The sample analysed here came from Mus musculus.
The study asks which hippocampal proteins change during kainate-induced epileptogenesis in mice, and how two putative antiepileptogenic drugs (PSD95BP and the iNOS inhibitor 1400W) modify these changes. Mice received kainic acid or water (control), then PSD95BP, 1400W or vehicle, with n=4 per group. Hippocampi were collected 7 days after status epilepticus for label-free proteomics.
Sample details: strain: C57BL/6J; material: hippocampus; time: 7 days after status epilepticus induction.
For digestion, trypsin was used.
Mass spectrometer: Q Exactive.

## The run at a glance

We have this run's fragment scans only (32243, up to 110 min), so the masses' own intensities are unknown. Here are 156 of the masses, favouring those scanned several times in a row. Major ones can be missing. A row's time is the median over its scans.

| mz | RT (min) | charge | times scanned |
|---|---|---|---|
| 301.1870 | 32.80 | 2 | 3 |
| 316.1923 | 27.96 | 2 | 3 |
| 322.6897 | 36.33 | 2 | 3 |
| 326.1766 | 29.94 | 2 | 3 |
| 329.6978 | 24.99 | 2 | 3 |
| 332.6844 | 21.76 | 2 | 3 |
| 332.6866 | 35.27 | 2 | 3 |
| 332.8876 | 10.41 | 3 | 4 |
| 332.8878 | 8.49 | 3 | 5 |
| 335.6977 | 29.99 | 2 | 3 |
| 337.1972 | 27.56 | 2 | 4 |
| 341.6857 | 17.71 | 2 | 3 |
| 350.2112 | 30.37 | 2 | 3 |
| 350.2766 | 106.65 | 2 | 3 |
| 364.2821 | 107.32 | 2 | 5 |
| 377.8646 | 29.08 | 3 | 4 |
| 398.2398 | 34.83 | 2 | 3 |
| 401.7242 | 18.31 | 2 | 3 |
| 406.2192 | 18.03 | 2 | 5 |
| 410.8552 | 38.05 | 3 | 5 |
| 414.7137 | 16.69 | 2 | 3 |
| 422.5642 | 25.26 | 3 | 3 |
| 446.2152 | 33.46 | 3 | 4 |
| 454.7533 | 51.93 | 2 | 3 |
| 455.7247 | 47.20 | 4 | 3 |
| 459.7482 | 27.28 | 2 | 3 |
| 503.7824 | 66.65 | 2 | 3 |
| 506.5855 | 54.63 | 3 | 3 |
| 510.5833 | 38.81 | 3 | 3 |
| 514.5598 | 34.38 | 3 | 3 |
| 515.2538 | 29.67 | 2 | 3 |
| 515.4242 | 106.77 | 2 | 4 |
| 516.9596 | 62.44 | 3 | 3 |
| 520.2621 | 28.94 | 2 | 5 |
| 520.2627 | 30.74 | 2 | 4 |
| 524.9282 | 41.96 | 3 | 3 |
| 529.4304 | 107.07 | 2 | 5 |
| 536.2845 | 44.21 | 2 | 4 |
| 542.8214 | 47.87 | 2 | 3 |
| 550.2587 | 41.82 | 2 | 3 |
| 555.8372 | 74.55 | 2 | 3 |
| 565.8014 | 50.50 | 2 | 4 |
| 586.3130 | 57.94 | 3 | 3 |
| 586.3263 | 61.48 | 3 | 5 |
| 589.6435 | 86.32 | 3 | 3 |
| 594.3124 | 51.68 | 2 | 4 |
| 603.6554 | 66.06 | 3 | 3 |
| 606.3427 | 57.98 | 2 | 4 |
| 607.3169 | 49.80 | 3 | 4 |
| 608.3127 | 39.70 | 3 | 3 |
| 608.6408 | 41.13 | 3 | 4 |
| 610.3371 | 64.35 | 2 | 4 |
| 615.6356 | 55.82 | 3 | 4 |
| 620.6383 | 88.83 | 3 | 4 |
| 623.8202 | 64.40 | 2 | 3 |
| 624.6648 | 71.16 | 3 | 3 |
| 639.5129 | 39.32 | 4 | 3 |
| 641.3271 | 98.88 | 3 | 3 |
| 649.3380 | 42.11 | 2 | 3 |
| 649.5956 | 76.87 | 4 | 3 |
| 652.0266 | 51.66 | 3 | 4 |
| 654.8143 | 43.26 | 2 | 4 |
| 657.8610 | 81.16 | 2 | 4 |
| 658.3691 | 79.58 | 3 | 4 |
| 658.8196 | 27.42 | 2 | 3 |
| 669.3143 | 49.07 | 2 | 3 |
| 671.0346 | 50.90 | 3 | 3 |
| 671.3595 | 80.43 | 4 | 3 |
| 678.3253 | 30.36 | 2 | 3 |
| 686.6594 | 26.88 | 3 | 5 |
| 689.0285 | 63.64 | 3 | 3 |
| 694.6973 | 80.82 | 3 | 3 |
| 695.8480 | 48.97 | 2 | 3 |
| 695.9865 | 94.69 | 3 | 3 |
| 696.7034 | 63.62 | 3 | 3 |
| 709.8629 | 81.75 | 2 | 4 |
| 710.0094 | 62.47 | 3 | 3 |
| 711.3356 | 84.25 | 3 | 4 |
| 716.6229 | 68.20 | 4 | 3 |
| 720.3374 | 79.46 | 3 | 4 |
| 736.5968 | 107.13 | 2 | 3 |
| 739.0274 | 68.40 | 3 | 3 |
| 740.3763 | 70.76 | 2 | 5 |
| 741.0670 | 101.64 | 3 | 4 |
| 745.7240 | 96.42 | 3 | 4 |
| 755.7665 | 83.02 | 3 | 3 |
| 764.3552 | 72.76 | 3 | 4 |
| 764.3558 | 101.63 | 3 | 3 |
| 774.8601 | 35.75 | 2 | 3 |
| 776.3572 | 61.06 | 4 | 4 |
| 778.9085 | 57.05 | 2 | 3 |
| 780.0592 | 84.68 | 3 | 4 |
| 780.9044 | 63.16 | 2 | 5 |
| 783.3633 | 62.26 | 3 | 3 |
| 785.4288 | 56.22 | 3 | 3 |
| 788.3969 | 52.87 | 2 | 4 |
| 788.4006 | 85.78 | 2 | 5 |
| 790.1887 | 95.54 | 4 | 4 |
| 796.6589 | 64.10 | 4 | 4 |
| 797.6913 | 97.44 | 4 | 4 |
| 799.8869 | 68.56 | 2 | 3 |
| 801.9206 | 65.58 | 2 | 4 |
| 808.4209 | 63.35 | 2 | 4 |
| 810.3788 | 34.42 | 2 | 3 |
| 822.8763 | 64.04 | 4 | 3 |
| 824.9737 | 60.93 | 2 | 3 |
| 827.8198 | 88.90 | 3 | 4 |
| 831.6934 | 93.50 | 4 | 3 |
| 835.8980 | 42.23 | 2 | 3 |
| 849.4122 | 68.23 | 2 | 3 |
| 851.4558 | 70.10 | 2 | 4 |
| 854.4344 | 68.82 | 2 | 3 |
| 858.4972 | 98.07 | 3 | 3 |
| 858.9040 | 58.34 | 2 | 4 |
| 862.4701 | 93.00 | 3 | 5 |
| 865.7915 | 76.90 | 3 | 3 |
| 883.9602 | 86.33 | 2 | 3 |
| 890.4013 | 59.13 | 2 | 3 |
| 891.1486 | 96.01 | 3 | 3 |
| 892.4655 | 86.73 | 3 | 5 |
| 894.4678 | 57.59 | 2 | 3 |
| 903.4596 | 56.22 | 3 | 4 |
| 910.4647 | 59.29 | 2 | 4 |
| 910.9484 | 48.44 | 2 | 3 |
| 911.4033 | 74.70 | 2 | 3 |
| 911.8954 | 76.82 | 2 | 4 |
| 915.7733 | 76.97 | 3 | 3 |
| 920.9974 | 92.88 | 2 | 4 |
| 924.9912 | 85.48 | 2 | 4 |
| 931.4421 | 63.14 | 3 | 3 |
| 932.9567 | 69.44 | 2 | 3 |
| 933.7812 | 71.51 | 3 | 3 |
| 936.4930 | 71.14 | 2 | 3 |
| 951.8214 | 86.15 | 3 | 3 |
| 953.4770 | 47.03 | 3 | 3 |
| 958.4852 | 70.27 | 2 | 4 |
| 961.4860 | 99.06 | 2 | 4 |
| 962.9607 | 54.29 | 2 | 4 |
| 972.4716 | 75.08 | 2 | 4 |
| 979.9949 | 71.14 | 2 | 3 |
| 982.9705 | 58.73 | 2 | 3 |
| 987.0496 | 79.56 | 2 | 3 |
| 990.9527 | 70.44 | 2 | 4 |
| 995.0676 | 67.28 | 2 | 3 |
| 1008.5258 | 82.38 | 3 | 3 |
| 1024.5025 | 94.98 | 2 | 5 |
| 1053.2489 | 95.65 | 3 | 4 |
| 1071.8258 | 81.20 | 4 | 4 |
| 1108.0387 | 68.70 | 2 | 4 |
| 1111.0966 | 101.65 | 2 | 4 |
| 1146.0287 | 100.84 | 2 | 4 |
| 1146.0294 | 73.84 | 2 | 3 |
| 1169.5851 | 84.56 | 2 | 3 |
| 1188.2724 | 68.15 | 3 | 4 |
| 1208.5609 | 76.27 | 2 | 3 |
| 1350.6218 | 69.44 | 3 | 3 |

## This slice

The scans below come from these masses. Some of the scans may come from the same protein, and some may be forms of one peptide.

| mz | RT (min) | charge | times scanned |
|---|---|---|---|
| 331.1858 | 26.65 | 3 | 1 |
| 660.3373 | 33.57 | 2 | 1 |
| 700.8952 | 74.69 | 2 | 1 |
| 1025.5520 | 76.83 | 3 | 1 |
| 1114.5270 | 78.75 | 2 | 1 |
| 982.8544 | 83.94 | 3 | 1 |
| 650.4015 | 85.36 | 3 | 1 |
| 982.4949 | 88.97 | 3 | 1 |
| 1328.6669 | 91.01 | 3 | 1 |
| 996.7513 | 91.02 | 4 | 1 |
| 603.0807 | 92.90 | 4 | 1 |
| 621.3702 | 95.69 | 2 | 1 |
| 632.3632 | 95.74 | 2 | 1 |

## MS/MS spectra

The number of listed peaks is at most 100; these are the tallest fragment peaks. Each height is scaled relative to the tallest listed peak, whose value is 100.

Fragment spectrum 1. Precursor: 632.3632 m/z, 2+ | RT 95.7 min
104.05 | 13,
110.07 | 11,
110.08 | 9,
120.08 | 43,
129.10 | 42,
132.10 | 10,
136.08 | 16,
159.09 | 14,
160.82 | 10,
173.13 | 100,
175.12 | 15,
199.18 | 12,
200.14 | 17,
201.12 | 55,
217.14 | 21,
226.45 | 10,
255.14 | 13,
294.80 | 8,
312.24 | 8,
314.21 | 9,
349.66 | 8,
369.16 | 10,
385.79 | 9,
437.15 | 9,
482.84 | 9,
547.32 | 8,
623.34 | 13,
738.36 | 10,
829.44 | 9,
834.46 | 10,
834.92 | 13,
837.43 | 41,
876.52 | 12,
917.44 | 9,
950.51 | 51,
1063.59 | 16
Assigned peaks:
132.10  y1
173.13  a2
201.12  b2
314.21  b3
623.34  y5
738.36  y6
837.43  y7
950.51  y8
1063.59  y9
Ranked matches:
1. SLLLVDQLIDL + a sodium ion in place of a proton (+21.982 Da) (site open) [fairly confident]

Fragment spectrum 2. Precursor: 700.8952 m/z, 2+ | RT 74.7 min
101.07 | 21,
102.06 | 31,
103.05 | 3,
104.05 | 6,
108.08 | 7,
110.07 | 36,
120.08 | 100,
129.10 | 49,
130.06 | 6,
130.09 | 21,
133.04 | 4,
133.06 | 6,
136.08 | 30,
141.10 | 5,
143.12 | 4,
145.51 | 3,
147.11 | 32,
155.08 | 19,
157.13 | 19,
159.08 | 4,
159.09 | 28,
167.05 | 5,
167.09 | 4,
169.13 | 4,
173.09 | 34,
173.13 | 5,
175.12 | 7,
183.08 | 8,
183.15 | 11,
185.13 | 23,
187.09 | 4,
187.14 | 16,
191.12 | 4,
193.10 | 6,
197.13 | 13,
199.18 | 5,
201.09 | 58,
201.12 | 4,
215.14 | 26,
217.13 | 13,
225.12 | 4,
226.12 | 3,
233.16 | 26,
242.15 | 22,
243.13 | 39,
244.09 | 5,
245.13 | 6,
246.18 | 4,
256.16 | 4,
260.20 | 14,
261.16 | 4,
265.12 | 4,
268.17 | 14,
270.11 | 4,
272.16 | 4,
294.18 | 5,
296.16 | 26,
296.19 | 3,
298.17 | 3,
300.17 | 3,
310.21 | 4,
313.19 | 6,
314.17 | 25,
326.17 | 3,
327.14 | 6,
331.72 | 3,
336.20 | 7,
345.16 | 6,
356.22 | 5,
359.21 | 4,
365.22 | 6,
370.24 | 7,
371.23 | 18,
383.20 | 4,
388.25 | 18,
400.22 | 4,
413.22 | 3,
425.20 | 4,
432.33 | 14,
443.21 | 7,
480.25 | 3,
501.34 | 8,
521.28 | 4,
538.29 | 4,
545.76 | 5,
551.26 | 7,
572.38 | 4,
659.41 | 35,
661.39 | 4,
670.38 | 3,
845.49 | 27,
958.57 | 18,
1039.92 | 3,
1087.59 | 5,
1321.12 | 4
Assigned peaks:
101.07  imm(Q)
102.06  a1
129.10  y1-H2O
130.09  y1-NH3
147.11  y1
159.09  imm(W)
173.09  a2
183.08  b2-H2O
201.09  b2
260.20  y2
272.16  internal SAL
296.16  b3-H2O
313.19  internal ALQ
314.17  b3
327.14  internal WSA-H2O
345.16  internal WSA
356.22  internal LEL
370.24  y3-H2O
371.23  y3-NH3
388.25  y3
400.22  internal SALQ
425.20  b4-H2O
443.21  b4
501.34  y4
538.29  b5-H2O
572.38  y5
659.41  y6
845.49  y7
958.57  y8
Ranked matches:
1. EALELWSALQLK [confident]

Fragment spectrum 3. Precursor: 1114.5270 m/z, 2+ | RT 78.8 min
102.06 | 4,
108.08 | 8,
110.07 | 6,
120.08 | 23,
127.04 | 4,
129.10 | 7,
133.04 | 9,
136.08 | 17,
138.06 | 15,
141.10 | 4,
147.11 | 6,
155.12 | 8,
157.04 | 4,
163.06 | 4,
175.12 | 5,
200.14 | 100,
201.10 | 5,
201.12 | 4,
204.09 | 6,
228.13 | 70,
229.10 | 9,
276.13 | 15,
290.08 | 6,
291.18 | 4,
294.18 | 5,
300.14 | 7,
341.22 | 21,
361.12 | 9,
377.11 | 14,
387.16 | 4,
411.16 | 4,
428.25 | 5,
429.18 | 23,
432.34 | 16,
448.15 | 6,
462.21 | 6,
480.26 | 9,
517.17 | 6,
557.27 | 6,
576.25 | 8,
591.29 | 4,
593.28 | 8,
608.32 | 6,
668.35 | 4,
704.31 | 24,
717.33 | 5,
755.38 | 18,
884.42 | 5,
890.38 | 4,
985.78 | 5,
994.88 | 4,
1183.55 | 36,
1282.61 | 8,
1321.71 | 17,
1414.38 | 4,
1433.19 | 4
Assigned peaks:
102.06  imm(E)
120.08  imm(F)
129.10  y1-H2O
133.04  imm(C(cam))
147.11  y1
200.14  a2
201.10  internal PM-CO
201.12  internal LS
228.13  b2
229.10  internal PM
276.13  internal FQ
290.08  internal C(+57.02)E
294.18  y2
300.14  internal PMA
341.22  b3
361.12  internal C(+57.02)EA
377.11  internal SC(+57.02)E
428.25  b4
429.18  internal PMAE
448.15  internal SC(+57.02)EA
462.21  internal FQW
480.26  y3
576.25  internal PMAEF
591.29  y4-NH3
608.32  y4
704.31  internal PMAEFQ
717.33  b6
755.38  y5
884.42  y6
1183.55  y9
1282.61  y10
Ranked matches:
1. (+57.02)-GILSC(+57.02)EASAVPMAEFQWFK [leaning]

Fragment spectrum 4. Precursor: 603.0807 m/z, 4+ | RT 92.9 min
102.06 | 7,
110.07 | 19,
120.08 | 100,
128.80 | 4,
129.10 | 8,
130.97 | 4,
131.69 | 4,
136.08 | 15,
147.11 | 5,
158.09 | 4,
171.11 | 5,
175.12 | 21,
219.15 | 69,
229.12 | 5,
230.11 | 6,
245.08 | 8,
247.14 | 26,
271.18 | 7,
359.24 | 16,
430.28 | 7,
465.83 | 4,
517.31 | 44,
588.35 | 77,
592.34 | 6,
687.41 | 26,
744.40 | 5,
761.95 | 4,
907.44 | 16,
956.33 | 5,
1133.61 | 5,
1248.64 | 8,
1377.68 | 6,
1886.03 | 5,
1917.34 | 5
Assigned peaks:
102.06  imm(E)
110.07  imm(H)
120.08  imm(F)
158.09  y1-NH3
171.11  internal VA
175.12  y1
219.15  a2
229.12  internal LD
230.11  internal ASA
245.08  internal DE
247.14  b2
271.18  y2-NH3
359.24  y3
430.28  y4
517.31  y5
588.35  y6
687.41  y7
Ranked matches:
1. FVADEELVHLLLDEVVASAALR [fairly confident]

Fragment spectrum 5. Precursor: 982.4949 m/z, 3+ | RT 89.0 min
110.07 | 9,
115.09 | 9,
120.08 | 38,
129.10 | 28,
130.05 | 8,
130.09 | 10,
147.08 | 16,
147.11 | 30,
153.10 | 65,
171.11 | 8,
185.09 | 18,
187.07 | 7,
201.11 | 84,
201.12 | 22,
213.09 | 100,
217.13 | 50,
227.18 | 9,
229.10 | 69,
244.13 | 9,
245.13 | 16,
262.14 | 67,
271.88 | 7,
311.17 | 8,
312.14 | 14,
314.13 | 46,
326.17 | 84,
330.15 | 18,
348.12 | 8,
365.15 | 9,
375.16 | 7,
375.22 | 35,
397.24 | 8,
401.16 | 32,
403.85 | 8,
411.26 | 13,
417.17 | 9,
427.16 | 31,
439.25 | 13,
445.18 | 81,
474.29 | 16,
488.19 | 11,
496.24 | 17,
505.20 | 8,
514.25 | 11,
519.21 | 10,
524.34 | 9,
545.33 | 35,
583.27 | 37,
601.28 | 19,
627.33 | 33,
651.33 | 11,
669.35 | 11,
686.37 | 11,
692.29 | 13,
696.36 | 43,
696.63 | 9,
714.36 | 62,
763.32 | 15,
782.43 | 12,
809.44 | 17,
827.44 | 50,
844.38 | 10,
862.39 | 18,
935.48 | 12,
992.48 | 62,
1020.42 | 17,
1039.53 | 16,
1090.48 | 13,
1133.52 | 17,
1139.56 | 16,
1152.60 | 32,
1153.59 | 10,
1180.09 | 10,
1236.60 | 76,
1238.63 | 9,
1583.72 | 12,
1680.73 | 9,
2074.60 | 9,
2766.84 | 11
Assigned peaks:
120.08  imm(F)
129.10  y1-H2O
130.09  y1-NH3
147.11  y1
185.09  b2
244.13  y2-H2O
262.14  y2
312.14  internal PMT-H2O
314.13  internal PDT
326.17  internal LPD
330.15  internal PMT
348.12  internal MTD
375.22  y3
401.16  b4
417.17  internal DPFG
439.25  internal LLPD
445.18  internal PMTD
474.29  y4
488.19  b5
514.25  internal PDTSL
545.33  y5
583.27  b6-H2O
601.28  b6
627.33  internal PDTSLL
686.37  a7
696.36  b7-H2O
714.36  b7
809.44  b8-H2O
827.44  b8
935.48  y9
992.48  y10
1039.53  b10
1139.56  y11
1152.60  b11
1236.60  y12
1583.72  y15
Ranked matches:
1. SPDTSLLLPDLLPMTDPFGSTSDAVIDK [confident]

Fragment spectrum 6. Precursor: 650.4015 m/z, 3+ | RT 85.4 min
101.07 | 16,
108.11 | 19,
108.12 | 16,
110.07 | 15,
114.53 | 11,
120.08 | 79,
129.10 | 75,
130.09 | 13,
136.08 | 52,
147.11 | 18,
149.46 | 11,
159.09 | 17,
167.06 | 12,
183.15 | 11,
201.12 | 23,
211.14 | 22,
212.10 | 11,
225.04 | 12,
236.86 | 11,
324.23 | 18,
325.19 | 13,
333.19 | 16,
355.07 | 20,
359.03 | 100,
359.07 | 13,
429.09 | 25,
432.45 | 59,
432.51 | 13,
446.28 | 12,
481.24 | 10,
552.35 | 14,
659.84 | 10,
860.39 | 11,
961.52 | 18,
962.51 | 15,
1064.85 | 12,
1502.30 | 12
Assigned peaks:
129.10  y1-H2O
130.09  y1-NH3
147.11  y1
159.09  imm(W)
212.10  b2
325.19  b3
333.19  y2
446.28  y3
552.35  b5
961.52  y8
Ranked matches:
1. NPLKVPLLLSDLSLLWK [fairly confident]

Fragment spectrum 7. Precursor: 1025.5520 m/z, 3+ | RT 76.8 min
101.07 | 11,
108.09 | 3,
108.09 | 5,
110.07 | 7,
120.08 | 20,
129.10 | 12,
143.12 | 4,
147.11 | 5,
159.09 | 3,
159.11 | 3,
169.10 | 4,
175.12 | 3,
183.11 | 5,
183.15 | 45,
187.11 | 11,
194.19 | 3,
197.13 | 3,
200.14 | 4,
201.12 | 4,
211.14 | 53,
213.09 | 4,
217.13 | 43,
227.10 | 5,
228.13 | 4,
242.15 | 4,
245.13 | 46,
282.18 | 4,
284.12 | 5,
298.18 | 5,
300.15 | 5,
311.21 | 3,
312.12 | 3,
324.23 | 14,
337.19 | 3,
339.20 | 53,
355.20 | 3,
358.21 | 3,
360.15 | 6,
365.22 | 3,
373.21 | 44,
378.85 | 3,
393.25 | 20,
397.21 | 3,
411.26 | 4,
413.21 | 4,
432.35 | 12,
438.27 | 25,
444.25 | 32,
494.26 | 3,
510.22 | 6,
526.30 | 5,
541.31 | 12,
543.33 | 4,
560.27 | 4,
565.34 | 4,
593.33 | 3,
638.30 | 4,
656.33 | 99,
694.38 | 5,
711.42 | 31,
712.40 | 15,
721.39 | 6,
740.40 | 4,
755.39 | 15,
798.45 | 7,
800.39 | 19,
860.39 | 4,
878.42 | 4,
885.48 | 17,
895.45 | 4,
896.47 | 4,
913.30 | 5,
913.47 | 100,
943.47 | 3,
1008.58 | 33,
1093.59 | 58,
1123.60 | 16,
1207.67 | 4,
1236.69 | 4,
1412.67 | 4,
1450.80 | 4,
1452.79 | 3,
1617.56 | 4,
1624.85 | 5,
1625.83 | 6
Assigned peaks:
101.07  imm(Q)
120.08  imm(F)
129.10  y1-H2O
147.11  y1
169.10  b2-NH3
183.11  internal LS-H2O
183.15  internal IP-CO
187.11  y3++
197.13  internal VP
200.14  internal QV-CO
201.12  internal LS
211.14  internal IP
213.09  internal DP
217.13  internal PF-CO
227.10  internal PE
228.13  internal QV
242.15  internal LQ
245.13  internal PF
284.12  internal PDA
324.23  internal IPL
339.20  internal PLQ
355.20  y3-H2O
358.21  internal PFI
360.15  internal DPF
373.21  y3
411.26  internal PLLS
438.27  internal PLQV
444.25  y4
510.22  internal PDAPE
541.31  b6
638.30  y6-H2O
656.33  b7
755.39  y7
800.39  b9
885.48  a10
913.47  b10
1093.59  y10
1123.60  b12
1236.69  b13
1450.80  y13
1624.85  b17
Ranked matches:
1. KGGQAVDSGIPLLSVSDPFIPLQVPDAPEK [fairly confident]

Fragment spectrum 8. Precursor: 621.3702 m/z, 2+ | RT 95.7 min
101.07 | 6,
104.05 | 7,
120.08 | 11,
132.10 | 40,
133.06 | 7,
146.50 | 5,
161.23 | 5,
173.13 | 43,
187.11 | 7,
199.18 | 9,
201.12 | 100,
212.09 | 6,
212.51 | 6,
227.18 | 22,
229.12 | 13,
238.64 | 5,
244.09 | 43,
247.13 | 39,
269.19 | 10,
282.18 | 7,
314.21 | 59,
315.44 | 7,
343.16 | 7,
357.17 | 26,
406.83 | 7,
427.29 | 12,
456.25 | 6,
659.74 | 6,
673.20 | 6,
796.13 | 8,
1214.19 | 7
Compared with scan 1, the neutral mass is about 21.99 Da lighter. The peaks in common include that scan's b2, b3 and y1.
Assigned peaks:
101.07  imm(Q)
132.10  y1
173.13  a2
199.18  internal LL-CO
201.12  b2
227.18  internal LL
229.12  y2-H2O
244.09  internal DQ
247.13  y2
314.21  b3
343.16  internal VDQ
357.17  internal DQL
427.29  b4
456.25  internal LVDQ
Ranked matches:
1. SLLLVDQLIDL [confident]

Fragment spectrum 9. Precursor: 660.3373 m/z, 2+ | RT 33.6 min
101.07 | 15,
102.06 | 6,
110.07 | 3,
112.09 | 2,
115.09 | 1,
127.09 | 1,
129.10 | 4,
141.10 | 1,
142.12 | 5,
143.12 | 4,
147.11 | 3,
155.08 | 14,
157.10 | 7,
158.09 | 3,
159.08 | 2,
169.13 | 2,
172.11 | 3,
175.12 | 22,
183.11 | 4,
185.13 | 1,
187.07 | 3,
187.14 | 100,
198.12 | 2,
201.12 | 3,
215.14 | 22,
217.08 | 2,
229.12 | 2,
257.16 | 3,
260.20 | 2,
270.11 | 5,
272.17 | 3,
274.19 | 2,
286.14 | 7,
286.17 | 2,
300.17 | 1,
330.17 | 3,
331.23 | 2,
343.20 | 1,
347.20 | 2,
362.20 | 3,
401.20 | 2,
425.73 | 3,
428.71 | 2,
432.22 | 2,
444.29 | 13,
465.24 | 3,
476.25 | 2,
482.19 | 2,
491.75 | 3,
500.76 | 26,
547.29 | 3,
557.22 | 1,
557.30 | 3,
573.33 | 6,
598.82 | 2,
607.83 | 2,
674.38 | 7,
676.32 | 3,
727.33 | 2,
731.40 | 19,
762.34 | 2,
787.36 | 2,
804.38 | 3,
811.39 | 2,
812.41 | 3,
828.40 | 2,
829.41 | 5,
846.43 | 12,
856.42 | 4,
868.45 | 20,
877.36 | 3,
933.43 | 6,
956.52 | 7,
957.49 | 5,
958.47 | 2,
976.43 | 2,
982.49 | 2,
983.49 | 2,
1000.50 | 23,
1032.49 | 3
Assigned peaks:
101.07  imm(Q)
102.06  imm(E)
110.07  imm(H)
129.10  y1-H2O
147.11  y1
183.11  b2-H2O
201.12  b2
257.16  y2-H2O
362.20  y3
933.43  y8
Ranked matches:
1. TVGKEAFSHSQK with an M+1 precursor [doubtful]
2. DGM(+15.99)RLGLSTTPR [doubtful]

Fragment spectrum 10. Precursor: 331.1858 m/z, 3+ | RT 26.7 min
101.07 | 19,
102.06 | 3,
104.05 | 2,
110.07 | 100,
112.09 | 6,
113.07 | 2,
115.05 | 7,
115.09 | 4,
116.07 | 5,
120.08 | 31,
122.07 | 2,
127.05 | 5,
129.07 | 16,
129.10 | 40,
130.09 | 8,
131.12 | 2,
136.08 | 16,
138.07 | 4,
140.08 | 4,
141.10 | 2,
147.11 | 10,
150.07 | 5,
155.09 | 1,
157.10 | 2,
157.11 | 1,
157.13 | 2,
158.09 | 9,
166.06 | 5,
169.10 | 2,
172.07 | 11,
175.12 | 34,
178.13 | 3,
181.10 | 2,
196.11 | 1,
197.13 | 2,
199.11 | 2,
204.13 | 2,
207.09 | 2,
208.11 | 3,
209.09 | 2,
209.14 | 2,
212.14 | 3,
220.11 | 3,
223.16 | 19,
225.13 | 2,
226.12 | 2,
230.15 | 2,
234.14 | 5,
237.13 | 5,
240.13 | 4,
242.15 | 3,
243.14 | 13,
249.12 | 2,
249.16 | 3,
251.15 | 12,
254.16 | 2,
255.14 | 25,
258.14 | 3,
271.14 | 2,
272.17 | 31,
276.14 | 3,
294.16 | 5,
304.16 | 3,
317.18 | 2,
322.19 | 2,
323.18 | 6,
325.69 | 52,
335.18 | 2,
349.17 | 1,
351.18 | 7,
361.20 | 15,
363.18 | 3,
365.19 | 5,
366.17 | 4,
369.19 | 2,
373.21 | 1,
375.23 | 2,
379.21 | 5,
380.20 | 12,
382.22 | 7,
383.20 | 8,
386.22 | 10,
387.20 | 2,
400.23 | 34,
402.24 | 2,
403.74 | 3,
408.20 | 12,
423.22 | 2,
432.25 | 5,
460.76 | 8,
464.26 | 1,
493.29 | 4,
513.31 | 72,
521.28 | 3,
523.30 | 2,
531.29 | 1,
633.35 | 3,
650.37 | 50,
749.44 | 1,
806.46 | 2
Assigned peaks:
101.07  a1
112.09  imm(R-NH3)
136.08  imm(Y)
157.11  y1-H2O
158.09  a2
175.12  y1
403.74  y6++
432.25  y7++
806.46  y6
Ranked matches:
1. QGRSPYKR [fairly confident]

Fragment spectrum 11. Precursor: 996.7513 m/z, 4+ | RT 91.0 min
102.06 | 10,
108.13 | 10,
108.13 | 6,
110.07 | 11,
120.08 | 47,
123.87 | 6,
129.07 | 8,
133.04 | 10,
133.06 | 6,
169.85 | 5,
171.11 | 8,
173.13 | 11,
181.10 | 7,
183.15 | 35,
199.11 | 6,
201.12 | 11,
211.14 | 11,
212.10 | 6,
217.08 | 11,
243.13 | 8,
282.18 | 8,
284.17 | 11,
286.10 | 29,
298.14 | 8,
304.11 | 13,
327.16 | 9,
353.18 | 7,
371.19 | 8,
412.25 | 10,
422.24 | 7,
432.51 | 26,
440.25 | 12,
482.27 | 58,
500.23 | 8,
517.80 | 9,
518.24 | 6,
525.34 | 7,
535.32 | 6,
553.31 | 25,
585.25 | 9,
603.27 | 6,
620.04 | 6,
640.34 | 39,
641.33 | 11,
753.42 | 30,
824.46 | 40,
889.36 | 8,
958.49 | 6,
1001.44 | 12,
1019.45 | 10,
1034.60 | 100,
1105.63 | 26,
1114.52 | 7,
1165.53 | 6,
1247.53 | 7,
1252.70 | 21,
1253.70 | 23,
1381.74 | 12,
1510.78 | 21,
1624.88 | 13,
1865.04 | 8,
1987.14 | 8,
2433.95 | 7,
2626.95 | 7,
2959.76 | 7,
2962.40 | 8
Assigned peaks:
102.06  imm(E)
110.07  imm(H)
120.08  imm(F)
129.07  internal AG
133.04  imm(C(cam))
171.11  internal GL
173.13  internal SL-CO
181.10  internal PT-H2O
183.15  internal PI-CO
199.11  internal PT
201.12  internal SL
211.14  internal PI
212.10  internal NP
217.08  b2
243.13  internal LE
282.18  internal API
284.17  y2
286.10  b3-H2O
304.11  b3
327.16  internal PTAG
440.25  internal PTAGL
482.27  y4
500.23  b5-H2O
517.80  y10++
518.24  b5
553.31  y5
640.34  y6
753.42  y7
824.46  y8
1001.44  b10-H2O
1019.45  b10
1034.60  y10
1105.63  y11
1114.52  b11-H2O
1252.70  y12
1253.70  y12 isotope
1381.74  y13
1510.78  y14
1865.04  y18
Ranked matches:
1. TDSLTGEDSLLDC(+57.02)SLLSNPTAGLLEEFAPIALSAPTHK [fairly confident]

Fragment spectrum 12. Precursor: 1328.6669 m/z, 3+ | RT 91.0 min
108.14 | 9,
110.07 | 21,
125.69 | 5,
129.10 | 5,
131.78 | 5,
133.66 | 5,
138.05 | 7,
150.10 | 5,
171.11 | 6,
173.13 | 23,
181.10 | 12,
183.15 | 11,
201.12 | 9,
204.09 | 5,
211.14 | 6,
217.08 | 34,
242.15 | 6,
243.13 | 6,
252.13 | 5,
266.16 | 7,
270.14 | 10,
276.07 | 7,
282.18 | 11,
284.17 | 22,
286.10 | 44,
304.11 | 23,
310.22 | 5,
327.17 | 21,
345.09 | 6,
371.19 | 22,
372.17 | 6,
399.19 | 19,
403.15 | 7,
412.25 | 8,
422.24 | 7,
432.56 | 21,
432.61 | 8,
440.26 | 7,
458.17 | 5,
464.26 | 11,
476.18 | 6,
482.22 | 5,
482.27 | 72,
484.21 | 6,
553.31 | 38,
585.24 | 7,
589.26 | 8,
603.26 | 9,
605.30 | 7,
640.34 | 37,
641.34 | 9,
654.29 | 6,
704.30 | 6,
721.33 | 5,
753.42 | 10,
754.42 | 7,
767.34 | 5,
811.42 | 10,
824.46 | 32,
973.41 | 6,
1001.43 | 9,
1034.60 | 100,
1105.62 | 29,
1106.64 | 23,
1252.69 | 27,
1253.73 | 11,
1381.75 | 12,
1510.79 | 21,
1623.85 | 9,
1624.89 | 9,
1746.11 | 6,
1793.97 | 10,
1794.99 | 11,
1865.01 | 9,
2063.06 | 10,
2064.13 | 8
The same neutral mass as scan 11, in a different charge state and at about the same time. Recurring here: scan 11's y7, y8, y10, y11, y12, y13, y14 and y18.
Assigned peaks:
110.07  imm(H)
129.10  y1-H2O
171.11  internal GL
173.13  internal SL-CO
183.15  internal PI-CO
201.12  internal SL
211.14  internal PI
217.08  b2
242.15  internal AGL
243.13  internal LE
252.13  internal PTA-H2O
266.16  y2-H2O
270.14  internal PTA
282.18  internal API
284.17  y2
286.10  b3-H2O
304.11  b3
327.17  internal PTAG
372.17  internal LEE
399.19  b4-H2O
403.15  internal TGED
464.26  y4-H2O
476.18  internal LDC(+57.02)S
482.27  y4
553.31  y5
640.34  y6
704.30  b7
753.42  y7
824.46  y8
1001.43  b10-H2O
1034.60  y10
1105.62  y11
1252.69  y12
1381.75  y13
1510.79  y14
1623.85  y15
1793.97  y17
1865.01  y18
Ranked matches:
1. TDSLTGEDSLLDC(+57.02)SLLSNPTAGLLEEFAPIALSAPTHK [fairly confident]

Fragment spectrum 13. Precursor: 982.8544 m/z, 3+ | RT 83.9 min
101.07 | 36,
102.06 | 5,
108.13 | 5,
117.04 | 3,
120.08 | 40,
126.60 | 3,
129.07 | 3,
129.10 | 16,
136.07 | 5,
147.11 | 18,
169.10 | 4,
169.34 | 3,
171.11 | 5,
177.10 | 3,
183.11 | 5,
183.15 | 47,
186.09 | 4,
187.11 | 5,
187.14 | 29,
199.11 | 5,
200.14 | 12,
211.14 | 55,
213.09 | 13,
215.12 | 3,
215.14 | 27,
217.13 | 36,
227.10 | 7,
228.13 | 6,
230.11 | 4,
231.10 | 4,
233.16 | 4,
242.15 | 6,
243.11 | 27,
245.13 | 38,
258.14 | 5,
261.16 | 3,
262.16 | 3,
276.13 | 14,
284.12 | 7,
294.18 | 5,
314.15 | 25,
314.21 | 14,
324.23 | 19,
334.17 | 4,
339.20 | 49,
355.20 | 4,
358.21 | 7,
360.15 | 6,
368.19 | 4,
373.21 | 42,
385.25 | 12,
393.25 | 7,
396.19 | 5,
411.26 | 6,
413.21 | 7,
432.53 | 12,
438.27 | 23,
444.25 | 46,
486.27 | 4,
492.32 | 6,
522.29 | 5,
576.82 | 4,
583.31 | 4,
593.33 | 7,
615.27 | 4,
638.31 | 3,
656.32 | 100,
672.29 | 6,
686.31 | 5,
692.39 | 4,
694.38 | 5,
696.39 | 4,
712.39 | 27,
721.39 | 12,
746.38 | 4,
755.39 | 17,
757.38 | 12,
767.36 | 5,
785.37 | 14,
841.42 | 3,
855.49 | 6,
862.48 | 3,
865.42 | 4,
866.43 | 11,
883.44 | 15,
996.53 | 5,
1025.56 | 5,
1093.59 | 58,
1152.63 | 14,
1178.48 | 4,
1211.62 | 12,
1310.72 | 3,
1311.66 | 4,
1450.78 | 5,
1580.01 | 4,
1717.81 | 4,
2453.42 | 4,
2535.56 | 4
Relative to scan 7, the neutral mass is about 128.09 Da lighter. Recurring here: scan 7's y1, y3, y3++, y4, y7, y10 and y13. Moved by the same mass: that scan's b6 to 413.21 (b5 here), b9 to 672.29 (b8 here), b10 to 785.37 (b9 here).
Assigned peaks:
101.07  imm(Q)
102.06  imm(E)
120.08  imm(F)
129.10  y1-H2O
147.11  y1
187.11  y3++
243.11  b3
258.14  y2-H2O
284.12  internal PDA
314.15  b4
314.21  internal LLS
324.23  internal IPL
339.20  internal PLQ
355.20  y3-H2O
358.21  internal PFI
360.15  internal DPF
373.21  y3
396.19  b5-NH3
411.26  internal PLLS
413.21  b5
438.27  internal PLQV
444.25  y4
615.27  b7
638.31  y6-H2O
656.32  y6
672.29  b8
755.39  y7
757.38  a9
767.36  b9-H2O
785.37  b9
865.42  b10-NH3
866.43  y8-NH3
883.44  y8
996.53  y9
1093.59  y10
1450.78  y13
Ranked matches:
1. GGQAVDSGIPLLSVSDPFIPLQVPDAPEK [confident]

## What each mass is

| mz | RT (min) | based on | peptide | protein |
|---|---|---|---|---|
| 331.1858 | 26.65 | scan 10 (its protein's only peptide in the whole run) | QGRSPYKR | Prdm11 (rests on one peptide) |
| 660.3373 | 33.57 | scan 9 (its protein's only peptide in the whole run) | TVGKEAFSHSQK with an M+1 precursor (only a guess) | Trappc8, if the peptide is right (rests on one peptide) |
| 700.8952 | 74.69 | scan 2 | EALELWSALQLK | Fn3krp |
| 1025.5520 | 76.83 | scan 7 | KGGQAVDSGIPLLSVSDPFIPLQVPDAPEK | Aak1 |
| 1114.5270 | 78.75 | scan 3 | (+57.02)-GILSC(+57.02)EASAVPMAEFQWFK (uncertain) | Opcml, if the peptide is right |
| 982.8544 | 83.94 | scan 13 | GGQAVDSGIPLLSVSDPFIPLQVPDAPEK | Aak1 |
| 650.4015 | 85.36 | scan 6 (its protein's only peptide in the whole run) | NPLKVPLLLSDLSLLWK | Trappc8 (rests on one peptide) |
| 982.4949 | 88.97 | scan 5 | SPDTSLLLPDLLPMTDPFGSTSDAVIDK | Aak1 |
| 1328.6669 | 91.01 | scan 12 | TDSLTGEDSLLDC(+57.02)SLLSNPTAGLLEEFAPIALSAPTHK | Aak1 |
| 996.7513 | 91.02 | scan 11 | TDSLTGEDSLLDC(+57.02)SLLSNPTAGLLEEFAPIALSAPTHK | Aak1 |
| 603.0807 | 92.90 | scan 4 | FVADEELVHLLLDEVVASAALR | Vps51 |
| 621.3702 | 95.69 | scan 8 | SLLLVDQLIDL | Aak1 |
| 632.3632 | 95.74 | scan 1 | SLLLVDQLIDL with a sodium ion in place of a proton (+21.982 Da) (unlocalised) | Aak1 |

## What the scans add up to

- Scans 1, 5, 7, 8, 11, 12 and 13: 5 peptides of AP2-associated protein kinase 1 (Aak1, Q3UHJ0). These scans cover residues 759-788, 795-822, 854-891 and 949-959 of its 959 residues.